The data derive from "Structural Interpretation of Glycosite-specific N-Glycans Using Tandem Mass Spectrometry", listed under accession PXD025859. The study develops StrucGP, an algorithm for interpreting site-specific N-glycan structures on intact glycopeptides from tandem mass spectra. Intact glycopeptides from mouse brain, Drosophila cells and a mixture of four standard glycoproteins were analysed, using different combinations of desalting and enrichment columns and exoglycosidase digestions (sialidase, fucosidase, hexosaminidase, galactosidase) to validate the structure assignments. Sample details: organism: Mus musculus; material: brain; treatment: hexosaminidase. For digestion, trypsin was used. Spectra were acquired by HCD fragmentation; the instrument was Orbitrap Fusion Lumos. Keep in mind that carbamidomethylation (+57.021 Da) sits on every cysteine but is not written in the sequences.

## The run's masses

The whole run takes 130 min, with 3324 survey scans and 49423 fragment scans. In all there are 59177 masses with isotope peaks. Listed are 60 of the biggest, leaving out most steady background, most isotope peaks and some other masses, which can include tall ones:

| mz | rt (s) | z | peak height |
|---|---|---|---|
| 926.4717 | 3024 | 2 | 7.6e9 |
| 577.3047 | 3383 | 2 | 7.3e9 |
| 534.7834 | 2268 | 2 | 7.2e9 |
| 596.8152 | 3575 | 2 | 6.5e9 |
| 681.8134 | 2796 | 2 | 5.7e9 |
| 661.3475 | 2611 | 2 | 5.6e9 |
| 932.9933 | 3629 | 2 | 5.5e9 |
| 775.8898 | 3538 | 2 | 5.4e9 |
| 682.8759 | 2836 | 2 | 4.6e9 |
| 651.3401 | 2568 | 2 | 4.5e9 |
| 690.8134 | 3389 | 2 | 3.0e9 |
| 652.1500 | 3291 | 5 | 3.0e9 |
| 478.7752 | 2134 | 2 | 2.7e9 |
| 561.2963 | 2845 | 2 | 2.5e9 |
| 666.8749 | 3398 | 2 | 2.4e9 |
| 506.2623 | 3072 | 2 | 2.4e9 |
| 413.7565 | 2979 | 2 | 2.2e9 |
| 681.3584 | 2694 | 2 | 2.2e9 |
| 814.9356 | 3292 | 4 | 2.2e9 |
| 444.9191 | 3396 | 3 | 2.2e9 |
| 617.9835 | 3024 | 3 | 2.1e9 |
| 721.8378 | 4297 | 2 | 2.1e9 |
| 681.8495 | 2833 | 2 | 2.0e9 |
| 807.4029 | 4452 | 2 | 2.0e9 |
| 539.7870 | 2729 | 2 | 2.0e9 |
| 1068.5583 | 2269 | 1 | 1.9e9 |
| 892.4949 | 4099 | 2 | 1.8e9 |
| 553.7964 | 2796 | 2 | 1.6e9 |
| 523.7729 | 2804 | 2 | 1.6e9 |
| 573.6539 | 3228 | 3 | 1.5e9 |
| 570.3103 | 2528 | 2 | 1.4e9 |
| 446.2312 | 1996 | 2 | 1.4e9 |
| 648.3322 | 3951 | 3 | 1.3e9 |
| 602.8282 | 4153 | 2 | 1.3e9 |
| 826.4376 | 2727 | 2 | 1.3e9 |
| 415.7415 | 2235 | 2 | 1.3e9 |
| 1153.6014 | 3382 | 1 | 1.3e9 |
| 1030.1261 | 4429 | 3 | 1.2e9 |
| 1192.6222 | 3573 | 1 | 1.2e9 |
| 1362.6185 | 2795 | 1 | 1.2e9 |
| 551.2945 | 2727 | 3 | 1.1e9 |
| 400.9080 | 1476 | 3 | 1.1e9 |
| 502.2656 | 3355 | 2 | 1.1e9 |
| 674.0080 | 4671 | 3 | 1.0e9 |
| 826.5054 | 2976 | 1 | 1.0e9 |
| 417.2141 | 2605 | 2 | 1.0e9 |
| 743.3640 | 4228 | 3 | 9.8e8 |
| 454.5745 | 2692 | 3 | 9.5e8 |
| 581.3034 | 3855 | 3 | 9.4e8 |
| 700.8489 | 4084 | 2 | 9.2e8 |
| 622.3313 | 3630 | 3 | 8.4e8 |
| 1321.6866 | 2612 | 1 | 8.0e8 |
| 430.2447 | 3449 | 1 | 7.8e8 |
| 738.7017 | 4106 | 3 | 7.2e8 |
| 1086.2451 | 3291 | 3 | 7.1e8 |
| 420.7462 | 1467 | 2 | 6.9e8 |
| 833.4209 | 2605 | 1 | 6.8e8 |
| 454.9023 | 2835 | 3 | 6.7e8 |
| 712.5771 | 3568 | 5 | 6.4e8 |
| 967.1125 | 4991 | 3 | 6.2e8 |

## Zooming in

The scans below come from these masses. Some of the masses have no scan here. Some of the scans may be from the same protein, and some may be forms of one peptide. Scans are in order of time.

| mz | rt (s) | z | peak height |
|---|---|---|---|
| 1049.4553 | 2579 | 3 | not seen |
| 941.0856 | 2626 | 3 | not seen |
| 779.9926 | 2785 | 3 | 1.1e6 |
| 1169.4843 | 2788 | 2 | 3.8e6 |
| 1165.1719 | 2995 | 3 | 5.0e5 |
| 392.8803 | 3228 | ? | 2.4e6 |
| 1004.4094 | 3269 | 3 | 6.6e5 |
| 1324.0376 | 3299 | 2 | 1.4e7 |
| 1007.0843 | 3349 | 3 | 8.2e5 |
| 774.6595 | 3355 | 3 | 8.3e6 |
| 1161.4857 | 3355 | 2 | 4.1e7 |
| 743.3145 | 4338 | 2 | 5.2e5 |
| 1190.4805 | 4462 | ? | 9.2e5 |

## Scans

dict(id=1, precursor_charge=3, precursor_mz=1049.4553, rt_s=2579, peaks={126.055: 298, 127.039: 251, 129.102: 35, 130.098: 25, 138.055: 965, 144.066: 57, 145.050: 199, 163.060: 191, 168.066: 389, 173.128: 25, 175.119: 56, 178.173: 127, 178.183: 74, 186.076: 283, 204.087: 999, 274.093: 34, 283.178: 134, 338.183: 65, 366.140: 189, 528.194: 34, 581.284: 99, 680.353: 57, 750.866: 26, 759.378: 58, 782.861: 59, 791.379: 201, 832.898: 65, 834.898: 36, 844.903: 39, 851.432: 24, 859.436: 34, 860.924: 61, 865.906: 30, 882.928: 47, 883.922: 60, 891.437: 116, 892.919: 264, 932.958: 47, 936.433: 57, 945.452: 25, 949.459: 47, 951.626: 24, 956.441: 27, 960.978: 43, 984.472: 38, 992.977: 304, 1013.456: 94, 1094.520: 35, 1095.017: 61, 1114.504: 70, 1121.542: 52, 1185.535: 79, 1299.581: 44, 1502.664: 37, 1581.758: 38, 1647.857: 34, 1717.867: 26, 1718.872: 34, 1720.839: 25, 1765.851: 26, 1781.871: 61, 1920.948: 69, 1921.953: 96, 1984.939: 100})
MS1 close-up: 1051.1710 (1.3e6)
Potential peptides:
- ISPGKNATGM[Oxidation]EVGWYR with an N-glycan of about 1362 Da, composition not settled, taking the precursor as the M+2 isotope peak (probable, 90%)
From: Myelin-oligodendrocyte glycoprotein (Mog, Q61885)
Marked peaks: HexNAc fragment at 138.055, HexNAc fragment at 144.066, HexNAc-2H2O at 168.066, a2 at 173.128, y1 at 175.119, HexNAc-H2O at 186.076, HexNAc at 204.087, int PGK at 283.178, y2 at 338.183, HexHexNAc at 366.140, Hex2HexNAc at 528.194, y4 at 581.284, y5 at 680.353, y14-CH4SO++ at 759.378, y14-NH3++ at 782.861, y14++ at 791.379, y15++ at 834.898, Y0++ at 891.437, y8-CH4SO at 949.459, y7 at 956.441, Y1++ at 992.977, y8 at 1013.456, Y2++ at 1094.520, Y2++ 13C at 1095.017, y9 at 1114.504, y10-CH4SO at 1121.542, y10 at 1185.535, y11 at 1299.581, y14 at 1581.758, Y0 at 1781.871, Y1 at 1984.939

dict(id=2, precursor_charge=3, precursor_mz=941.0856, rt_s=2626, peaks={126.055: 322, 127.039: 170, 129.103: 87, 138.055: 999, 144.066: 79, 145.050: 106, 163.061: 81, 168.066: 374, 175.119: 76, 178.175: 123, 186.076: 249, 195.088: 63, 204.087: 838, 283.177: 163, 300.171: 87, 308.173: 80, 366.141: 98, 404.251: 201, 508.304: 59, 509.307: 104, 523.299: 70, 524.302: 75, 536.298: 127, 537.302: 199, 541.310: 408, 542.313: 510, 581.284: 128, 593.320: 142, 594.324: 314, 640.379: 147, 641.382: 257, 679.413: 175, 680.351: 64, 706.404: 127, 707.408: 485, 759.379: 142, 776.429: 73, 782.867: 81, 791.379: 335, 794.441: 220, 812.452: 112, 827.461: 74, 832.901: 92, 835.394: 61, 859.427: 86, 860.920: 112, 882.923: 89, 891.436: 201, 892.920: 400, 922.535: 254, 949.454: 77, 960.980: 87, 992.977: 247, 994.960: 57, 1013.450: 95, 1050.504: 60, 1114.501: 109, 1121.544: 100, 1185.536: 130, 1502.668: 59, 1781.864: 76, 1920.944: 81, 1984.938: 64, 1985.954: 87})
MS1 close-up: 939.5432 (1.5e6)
Potential peptides:
- ISPGKNATGM[Oxidation]EVGWYR with an N-glycan of about 1038 Da, composition not settled, taking the precursor as the M+1 isotope peak (probable, 90%)
From: Myelin-oligodendrocyte glycoprotein (Mog, Q61885)
Marked peaks: HexNAc fragment at 138.055, HexNAc fragment at 144.066, HexNAc-2H2O at 168.066, y1 at 175.119, HexNAc-H2O at 186.076, HexNAc at 204.087, int PGK at 283.177, HexHexNAc at 366.141, y4 at 581.284, y5 at 680.351, y14-CH4SO++ at 759.379, y14-NH3++ at 782.867, y14++ at 791.379, Y0++ at 891.436, y8-CH4SO at 949.454, Y1++ at 992.977, y8 at 1013.450, y9-CH4SO at 1050.504, y9 at 1114.501, y10-CH4SO at 1121.544, y10 at 1185.536, Y0 at 1781.864, Y1 at 1984.938, Y1 13C at 1985.954

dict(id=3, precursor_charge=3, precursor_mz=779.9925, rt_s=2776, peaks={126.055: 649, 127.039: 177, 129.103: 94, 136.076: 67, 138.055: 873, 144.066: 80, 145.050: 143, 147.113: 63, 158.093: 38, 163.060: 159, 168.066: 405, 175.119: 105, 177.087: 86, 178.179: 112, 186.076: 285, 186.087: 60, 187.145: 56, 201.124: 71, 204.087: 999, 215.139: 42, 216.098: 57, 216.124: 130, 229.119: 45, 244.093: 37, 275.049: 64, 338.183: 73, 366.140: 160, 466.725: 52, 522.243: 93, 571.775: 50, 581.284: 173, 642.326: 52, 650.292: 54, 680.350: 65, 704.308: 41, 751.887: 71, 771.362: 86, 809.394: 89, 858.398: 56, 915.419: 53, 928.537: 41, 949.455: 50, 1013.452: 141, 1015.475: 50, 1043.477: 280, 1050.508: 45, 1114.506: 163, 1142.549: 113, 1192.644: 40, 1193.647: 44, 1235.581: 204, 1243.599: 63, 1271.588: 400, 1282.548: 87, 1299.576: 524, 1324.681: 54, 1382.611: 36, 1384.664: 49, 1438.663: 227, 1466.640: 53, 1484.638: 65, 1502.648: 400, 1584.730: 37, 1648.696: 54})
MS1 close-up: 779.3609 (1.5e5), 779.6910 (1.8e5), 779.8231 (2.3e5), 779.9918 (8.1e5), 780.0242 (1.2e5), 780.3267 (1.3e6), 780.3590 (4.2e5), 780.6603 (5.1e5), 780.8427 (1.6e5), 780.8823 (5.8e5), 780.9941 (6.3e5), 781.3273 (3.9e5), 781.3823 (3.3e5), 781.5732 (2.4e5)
Potential peptides:
- N[Glycan:HexNAc2Hex3Fuc1]ATGM[Oxidation]EVGWYR (probable, 90%)
From: Myelin-oligodendrocyte glycoprotein (Mog, Q61885)
Marked peaks: Imm-Y at 136.076, HexNAc fragment at 138.055, HexNAc fragment at 144.066, a2 at 158.093, HexNAc-2H2O at 168.066, y1 at 175.119, HexNAc-H2O at 186.076, b2 at 186.087, int EV-CO at 201.124, HexNAc at 204.087, int EV at 229.119, y2 at 338.183, HexHexNAc at 366.140, y4 at 581.284, Y0++ at 650.292, y5 at 680.350, y6 at 809.394, y8-CH4SO at 949.455, y8 at 1013.452, y9-CH4SO at 1050.508, y9 at 1114.506, Y0 at 1299.576, Y1 at 1502.648

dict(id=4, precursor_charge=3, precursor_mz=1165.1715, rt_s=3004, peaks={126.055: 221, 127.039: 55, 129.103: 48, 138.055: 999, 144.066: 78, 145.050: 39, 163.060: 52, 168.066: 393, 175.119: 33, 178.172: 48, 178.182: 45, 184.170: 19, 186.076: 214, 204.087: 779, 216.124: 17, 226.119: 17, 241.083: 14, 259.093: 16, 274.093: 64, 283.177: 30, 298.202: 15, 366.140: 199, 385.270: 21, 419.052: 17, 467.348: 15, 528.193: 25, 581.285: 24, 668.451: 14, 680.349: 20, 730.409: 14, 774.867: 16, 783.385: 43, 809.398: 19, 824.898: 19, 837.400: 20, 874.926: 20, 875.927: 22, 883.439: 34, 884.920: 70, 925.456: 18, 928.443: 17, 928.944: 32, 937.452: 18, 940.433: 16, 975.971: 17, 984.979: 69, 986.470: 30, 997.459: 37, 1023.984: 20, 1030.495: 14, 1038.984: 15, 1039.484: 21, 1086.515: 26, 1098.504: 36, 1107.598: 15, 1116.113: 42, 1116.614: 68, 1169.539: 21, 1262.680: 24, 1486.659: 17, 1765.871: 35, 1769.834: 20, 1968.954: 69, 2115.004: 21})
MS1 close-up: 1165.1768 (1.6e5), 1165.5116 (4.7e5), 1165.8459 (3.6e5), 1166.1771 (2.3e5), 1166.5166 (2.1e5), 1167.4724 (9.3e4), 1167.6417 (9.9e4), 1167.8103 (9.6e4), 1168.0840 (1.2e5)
Potential peptides:
- ISPGKNATGMEVGWYR plus an N-glycan near 1728 Da; its composition is open (probable, 90%)
From: Myelin-oligodendrocyte glycoprotein (Mog, Q61885)
Marked peaks: HexNAc fragment at 138.055, HexNAc fragment at 144.066, HexNAc-2H2O at 168.066, y1 at 175.119, HexNAc-H2O at 186.076, HexNAc at 204.087, int PGK at 283.177, HexHexNAc at 366.140, Hex2HexNAc at 528.193, y4 at 581.285, y5 at 680.349, y14-NH3++ at 774.867, y14++ at 783.385, y6 at 809.398, Y0++ at 883.439, y7 at 940.433, Y1++ at 984.979, y8 at 997.459, b11 at 1086.515, y9 at 1098.504, y10 at 1169.539, Y0 at 1765.871, Y1 at 1968.954, Y1+Fuc at 2115.004

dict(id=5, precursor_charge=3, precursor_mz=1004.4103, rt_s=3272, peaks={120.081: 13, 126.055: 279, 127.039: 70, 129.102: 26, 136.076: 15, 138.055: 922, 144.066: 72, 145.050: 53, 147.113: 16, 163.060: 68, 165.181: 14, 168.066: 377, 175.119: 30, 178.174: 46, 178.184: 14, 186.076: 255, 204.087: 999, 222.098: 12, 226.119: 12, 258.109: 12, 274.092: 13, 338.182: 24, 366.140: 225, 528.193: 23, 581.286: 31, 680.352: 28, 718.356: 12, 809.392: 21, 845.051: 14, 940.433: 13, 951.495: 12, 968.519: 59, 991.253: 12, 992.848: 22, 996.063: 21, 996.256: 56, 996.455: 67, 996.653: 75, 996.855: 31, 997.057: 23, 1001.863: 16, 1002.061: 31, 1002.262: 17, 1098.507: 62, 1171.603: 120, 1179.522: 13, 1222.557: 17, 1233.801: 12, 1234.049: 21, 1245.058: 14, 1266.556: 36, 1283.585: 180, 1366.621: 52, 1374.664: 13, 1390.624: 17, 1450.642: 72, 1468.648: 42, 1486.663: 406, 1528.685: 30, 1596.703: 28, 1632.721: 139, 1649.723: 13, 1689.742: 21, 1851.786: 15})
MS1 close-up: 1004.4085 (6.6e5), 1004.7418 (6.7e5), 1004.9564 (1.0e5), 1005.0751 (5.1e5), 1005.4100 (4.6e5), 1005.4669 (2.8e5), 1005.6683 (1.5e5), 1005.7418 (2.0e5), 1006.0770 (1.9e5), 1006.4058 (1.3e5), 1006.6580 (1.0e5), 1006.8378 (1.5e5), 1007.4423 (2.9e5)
Potential peptides:
- N[Glycan:HexNAc3Hex6Fuc1]ATGMEVGWYR (probable, 90%)
From: Myelin-oligodendrocyte glycoprotein (Mog, Q61885)
Marked peaks: Imm-Y at 136.076, HexNAc fragment at 138.055, HexNAc fragment at 144.066, HexNAc-2H2O at 168.066, y1 at 175.119, HexNAc-H2O at 186.076, HexNAc at 204.087, y2 at 338.182, HexHexNAc at 366.140, Hex2HexNAc at 528.193, y4 at 581.286, y5 at 680.352, y6 at 809.392, y7 at 940.433, y9 at 1098.507, Y0 at 1283.585, Y1 at 1486.663, Y1+Fuc at 1632.721, Y2 at 1689.742, Y3 at 1851.786

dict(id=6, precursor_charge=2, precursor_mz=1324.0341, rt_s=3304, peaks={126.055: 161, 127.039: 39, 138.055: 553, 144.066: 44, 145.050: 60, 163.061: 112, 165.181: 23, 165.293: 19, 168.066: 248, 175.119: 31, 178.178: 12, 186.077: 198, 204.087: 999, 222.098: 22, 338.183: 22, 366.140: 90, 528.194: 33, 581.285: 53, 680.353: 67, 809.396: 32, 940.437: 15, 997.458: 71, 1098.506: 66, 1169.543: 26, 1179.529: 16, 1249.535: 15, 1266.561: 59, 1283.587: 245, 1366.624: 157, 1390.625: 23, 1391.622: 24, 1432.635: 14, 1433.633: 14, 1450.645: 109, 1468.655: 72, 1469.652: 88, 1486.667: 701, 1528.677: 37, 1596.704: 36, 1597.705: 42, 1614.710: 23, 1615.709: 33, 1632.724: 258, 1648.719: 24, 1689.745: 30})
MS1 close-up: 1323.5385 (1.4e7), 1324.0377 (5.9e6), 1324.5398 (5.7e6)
Potential peptides:
- N[Glycan:HexNAc2Hex5Fuc1]ATGMEVGWYR picked at isotope +1 (probable, 90%)
From: Myelin-oligodendrocyte glycoprotein (Mog, Q61885)
Marked peaks: HexNAc fragment at 138.055, HexNAc fragment at 144.066, HexNAc-2H2O at 168.066, y1 at 175.119, HexNAc-H2O at 186.077, HexNAc at 204.087, y2 at 338.183, HexHexNAc at 366.140, Hex2HexNAc at 528.194, y4 at 581.285, y5 at 680.353, y6 at 809.396, y7 at 940.437, y8 at 997.458, y9 at 1098.506, y10 at 1169.543, Y0 at 1283.587, Y1 at 1486.667, Y1+Fuc at 1632.724, Y2 at 1689.745

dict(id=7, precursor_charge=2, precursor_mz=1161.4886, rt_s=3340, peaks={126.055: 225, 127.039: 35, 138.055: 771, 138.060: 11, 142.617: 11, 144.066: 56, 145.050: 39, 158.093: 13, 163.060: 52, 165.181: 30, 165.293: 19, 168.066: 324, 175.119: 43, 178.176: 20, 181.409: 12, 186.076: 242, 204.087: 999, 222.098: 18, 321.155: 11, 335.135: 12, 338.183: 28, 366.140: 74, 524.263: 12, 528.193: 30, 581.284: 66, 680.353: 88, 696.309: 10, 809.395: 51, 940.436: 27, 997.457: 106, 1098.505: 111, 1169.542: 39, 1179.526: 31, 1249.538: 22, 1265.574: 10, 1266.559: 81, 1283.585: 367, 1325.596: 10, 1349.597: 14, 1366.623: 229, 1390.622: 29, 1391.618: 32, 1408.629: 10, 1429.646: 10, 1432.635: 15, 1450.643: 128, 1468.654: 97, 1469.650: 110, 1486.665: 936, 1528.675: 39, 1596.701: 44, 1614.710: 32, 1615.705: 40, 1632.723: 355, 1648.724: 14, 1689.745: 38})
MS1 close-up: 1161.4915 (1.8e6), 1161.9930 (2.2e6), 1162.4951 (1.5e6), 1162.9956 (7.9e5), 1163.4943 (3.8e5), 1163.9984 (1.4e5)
Potential peptides:
- N[Glycan:HexNAc2Hex3Fuc1]ATGMEVGWYR (probable, 90%)
From: Myelin-oligodendrocyte glycoprotein (Mog, Q61885)
Marked peaks: HexNAc fragment at 138.055, HexNAc fragment at 144.066, a2 at 158.093, HexNAc-2H2O at 168.066, y1 at 175.119, HexNAc-H2O at 186.076, HexNAc at 204.087, y2-NH3 at 321.155, y2 at 338.183, HexHexNAc at 366.140, y3 at 524.263, Hex2HexNAc at 528.193, y4 at 581.284, y5 at 680.353, y6 at 809.395, y7 at 940.436, y8 at 997.457, y9 at 1098.505, y10 at 1169.542, Y0 at 1283.585, Y1 at 1486.665, Y1+Fuc at 1632.723, Y2 at 1689.745

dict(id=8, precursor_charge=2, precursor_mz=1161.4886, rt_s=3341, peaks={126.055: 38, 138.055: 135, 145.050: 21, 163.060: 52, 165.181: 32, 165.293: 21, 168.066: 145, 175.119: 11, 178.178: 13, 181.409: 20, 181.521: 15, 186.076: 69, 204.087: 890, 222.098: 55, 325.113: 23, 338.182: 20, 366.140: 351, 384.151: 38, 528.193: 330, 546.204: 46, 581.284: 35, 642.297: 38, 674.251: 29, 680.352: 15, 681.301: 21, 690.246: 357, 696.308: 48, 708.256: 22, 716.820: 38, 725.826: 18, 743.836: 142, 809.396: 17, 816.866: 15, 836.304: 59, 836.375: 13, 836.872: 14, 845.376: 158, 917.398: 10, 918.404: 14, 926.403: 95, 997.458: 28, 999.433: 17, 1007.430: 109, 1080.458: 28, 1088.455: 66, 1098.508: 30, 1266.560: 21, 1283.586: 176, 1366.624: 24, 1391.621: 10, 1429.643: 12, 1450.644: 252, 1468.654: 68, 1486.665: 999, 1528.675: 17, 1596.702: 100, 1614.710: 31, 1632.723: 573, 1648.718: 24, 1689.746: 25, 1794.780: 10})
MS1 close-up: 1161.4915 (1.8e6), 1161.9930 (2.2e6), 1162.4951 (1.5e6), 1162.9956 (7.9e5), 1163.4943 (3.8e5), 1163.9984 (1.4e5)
Potential peptides:
- N[Glycan:HexNAc2Hex3Fuc1]ATGMEVGWYR (probable, 90%)
From: Myelin-oligodendrocyte glycoprotein (Mog, Q61885)
Marked peaks: HexNAc fragment at 138.055, HexNAc-2H2O at 168.066, y1 at 175.119, HexNAc-H2O at 186.076, HexNAc at 204.087, y2 at 338.182, HexHexNAc at 366.140, Hex2HexNAc at 528.193, y4 at 581.284, Y0++ at 642.297, y5 at 680.352, Y1++ at 743.836, y6 at 809.396, Y1+Fuc++ at 816.866, Y2++ at 845.376, Y2+Fuc++ at 918.404, Y3++ at 926.403, y8 at 997.458, Y4++ at 1007.430, Y5++ at 1088.455, y9 at 1098.508, Y0 at 1283.586, Y1 at 1486.665, Y1+Fuc at 1632.723, Y2 at 1689.746

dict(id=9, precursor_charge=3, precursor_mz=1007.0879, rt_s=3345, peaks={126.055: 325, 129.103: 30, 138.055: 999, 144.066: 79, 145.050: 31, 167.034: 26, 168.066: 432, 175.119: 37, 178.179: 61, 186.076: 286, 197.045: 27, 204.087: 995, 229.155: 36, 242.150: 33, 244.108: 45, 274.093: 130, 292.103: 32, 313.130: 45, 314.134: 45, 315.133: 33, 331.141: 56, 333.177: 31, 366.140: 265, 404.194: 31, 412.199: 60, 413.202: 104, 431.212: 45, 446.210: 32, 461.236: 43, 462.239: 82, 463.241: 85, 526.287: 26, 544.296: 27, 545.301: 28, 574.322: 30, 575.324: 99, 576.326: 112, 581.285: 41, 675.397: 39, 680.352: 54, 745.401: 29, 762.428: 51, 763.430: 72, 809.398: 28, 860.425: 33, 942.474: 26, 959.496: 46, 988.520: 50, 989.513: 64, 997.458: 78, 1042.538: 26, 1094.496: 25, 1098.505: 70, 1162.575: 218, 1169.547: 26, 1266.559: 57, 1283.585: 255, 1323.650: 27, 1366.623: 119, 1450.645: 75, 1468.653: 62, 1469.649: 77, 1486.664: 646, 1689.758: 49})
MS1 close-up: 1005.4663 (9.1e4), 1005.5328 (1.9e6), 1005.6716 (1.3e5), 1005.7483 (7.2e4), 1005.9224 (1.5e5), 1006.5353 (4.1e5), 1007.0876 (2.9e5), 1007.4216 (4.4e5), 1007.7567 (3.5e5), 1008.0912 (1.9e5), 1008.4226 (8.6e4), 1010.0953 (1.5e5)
Potential peptides:
- NATGMEVGWYR plus an N-glycan near 1736 Da; its composition is open (probable, 90%)
From: Myelin-oligodendrocyte glycoprotein (Mog, Q61885)
Marked peaks: HexNAc fragment at 138.055, HexNAc fragment at 144.066, HexNAc-2H2O at 168.066, y1 at 175.119, HexNAc-H2O at 186.076, HexNAc at 204.087, int GW at 244.108, NeuAc-H2O at 274.093, NeuAc at 292.103, HexHexNAc at 366.140, y4 at 581.285, y5 at 680.352, y6 at 809.398, y8 at 997.458, y9 at 1098.505, y10 at 1169.547, Y0 at 1283.585, Y1 at 1486.664, Y2 at 1689.758

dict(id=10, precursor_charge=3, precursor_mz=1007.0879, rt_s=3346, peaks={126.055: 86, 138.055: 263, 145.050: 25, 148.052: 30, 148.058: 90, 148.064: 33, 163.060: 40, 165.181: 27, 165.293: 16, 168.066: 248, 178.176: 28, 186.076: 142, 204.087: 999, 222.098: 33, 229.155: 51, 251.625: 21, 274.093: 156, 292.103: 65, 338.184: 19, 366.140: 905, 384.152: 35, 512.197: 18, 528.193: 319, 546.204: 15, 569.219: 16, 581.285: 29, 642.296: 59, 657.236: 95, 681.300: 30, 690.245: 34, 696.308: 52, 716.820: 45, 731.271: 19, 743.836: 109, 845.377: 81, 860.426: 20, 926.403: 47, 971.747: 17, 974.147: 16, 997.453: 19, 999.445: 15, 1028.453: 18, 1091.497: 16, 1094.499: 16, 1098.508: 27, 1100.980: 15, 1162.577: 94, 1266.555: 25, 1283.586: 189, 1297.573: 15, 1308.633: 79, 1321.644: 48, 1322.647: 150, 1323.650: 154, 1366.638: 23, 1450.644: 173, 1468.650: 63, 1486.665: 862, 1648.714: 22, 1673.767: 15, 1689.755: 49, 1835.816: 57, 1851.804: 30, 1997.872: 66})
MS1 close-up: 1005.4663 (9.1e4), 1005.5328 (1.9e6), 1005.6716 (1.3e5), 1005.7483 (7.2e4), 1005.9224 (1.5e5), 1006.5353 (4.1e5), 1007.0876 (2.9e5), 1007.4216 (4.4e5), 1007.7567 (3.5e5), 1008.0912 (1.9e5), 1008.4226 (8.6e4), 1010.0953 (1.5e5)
Potential peptides:
- NATGMEVGWYR plus an N-glycan near 1736 Da; its composition is open (probable, 90%)
From: Myelin-oligodendrocyte glycoprotein (Mog, Q61885)
Marked peaks: HexNAc fragment at 138.055, HexNAc-2H2O at 168.066, HexNAc-H2O at 186.076, HexNAc at 204.087, NeuAc-H2O at 274.093, NeuAc at 292.103, y2 at 338.184, HexHexNAc at 366.140, HexHexNAcFuc at 512.197, Hex2HexNAc at 528.193, y4 at 581.285, Y0++ at 642.296, HexHexNAcNeuAc at 657.236, Y1++ at 743.836, Y2++ at 845.377, Y3++ at 926.403, y8 at 997.453, y9 at 1098.508, Y0 at 1283.586, Y1 at 1486.665, Y2 at 1689.755, Y2+Fuc at 1835.816, Y3 at 1851.804

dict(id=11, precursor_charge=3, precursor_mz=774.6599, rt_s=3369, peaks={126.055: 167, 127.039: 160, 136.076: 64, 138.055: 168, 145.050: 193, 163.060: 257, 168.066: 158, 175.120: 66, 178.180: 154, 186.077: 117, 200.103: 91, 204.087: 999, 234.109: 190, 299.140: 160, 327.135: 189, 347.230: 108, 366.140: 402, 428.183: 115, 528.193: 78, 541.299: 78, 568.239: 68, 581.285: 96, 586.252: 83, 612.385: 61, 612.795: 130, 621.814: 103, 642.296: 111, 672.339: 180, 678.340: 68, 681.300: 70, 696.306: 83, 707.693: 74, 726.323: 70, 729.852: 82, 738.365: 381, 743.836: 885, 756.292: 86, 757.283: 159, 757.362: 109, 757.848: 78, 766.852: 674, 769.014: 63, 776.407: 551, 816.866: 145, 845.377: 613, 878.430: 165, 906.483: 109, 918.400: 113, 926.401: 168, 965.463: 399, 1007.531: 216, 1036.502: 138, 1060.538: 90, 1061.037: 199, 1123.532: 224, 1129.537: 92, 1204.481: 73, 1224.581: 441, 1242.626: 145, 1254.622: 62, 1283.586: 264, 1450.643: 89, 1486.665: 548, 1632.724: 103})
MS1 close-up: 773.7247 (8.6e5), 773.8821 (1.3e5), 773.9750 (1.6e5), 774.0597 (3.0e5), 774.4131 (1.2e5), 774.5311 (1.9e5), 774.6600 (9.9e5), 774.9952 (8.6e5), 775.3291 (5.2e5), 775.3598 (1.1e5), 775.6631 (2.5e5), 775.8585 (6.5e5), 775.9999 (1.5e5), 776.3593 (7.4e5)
Potential peptides:
- N[Glycan:HexNAc2Hex3Fuc1]ATGMEVGWYR (probable, 90%)
From: Myelin-oligodendrocyte glycoprotein (Mog, Q61885)
Marked peaks: Imm-Y at 136.076, HexNAc fragment at 138.055, HexNAc-2H2O at 168.066, y1 at 175.120, HexNAc-H2O at 186.077, HexNAc at 204.087, b4-NH3 at 327.135, HexHexNAc at 366.140, Hex2HexNAc at 528.193, y4 at 581.285, Y0++ at 642.296, Y1++ at 743.836, Y1+Fuc++ at 816.866, Y2++ at 845.377, Y2+Fuc++ at 918.400, Y3++ at 926.401, Y0 at 1283.586, Y1 at 1486.665, Y1+Fuc at 1632.724

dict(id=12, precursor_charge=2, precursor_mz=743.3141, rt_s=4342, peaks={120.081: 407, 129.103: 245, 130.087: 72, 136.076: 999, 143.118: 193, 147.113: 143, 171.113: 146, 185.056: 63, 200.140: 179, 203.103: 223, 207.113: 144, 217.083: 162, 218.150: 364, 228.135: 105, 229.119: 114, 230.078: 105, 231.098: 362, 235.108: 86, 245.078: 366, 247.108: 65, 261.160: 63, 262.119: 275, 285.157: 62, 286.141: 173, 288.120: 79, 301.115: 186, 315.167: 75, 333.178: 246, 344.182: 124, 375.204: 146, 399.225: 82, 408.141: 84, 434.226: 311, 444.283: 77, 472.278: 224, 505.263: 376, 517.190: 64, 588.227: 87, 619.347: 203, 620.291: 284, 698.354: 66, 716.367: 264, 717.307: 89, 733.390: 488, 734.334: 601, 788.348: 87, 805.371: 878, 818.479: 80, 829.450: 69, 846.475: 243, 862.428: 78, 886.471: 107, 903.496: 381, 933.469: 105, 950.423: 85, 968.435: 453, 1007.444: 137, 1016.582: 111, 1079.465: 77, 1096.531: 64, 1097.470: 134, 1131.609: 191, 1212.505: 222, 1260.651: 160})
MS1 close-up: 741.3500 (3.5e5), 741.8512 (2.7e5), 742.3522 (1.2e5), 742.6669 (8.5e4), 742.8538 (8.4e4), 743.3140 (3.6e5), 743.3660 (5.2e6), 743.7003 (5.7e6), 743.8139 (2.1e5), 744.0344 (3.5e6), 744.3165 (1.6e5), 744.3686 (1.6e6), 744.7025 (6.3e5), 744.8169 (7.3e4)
Potential peptides:
- FSDEGGYTCFFR (probable, 90%)
From: Myelin-oligodendrocyte glycoprotein (Mog, Q61885)
Marked peaks: Imm-F at 120.081, Imm-Y at 136.076, a2 at 207.113, b2 at 235.108, y7 at 950.423, y8 at 1007.444
Likely also present: KTEIFNIGLDEYANDATDAK, charge 3, m/z 743.36; its peaks: y1 at 147.113, y2 at 218.150, y3 at 333.178, y4 at 434.226, b4 at 472.278, y5 at 505.263, b5 at 619.347, y6 at 620.291, b6 at 733.390, y7 at 734.334, y8 at 805.371, b7 at 846.475, b8 at 903.496, y9 at 968.435, b9 at 1016.582, y10 at 1097.470, b10 at 1131.609, y11 at 1212.505, b11 at 1260.651

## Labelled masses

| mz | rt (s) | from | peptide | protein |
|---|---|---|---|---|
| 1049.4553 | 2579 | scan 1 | ISPGKNATGM[Oxidation]EVGWYR with an N-glycan of about 1362 Da, composition not settled, taking the precursor as the M+2 isotope peak | Mog |
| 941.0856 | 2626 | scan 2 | ISPGKNATGM[Oxidation]EVGWYR, glycosylated (about 1038 Da of glycan, composition uncertain), taking the precursor as the M+1 isotope peak | Mog |
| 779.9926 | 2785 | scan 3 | N[Glycan:HexNAc2Hex3Fuc1]ATGM[Oxidation]EVGWYR | Mog |
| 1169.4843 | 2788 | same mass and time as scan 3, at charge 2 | N[Glycan:HexNAc2Hex3Fuc1]ATGM[Oxidation]EVGWYR | Mog |
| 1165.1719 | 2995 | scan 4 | ISPGKNATGMEVGWYR with an N-glycan of about 1728 Da, composition not settled | Mog |
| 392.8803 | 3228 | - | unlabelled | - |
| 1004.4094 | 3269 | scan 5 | N[Glycan:HexNAc3Hex6Fuc1]ATGMEVGWYR | Mog |
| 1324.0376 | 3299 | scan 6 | N[Glycan:HexNAc2Hex5Fuc1]ATGMEVGWYR picked at isotope +1 | Mog |
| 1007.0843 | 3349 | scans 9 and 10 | NATGMEVGWYR, glycosylated (about 1736 Da of glycan, composition uncertain) | Mog |
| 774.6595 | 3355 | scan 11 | N[Glycan:HexNAc2Hex3Fuc1]ATGMEVGWYR | Mog |
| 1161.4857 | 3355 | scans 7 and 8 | N[Glycan:HexNAc2Hex3Fuc1]ATGMEVGWYR | Mog |
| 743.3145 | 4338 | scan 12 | FSDEGGYTCFFR | Mog |
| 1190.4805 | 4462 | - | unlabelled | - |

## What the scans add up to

- Scans 1, 2, 3, 4, 5, 6, 7, 8, 9, 10, 11 and 12: 3 peptides of Myelin-oligodendrocyte glycoprotein (Mog, Q61885). These scans cover residues 54-69 and 118-129 of its 246 residues.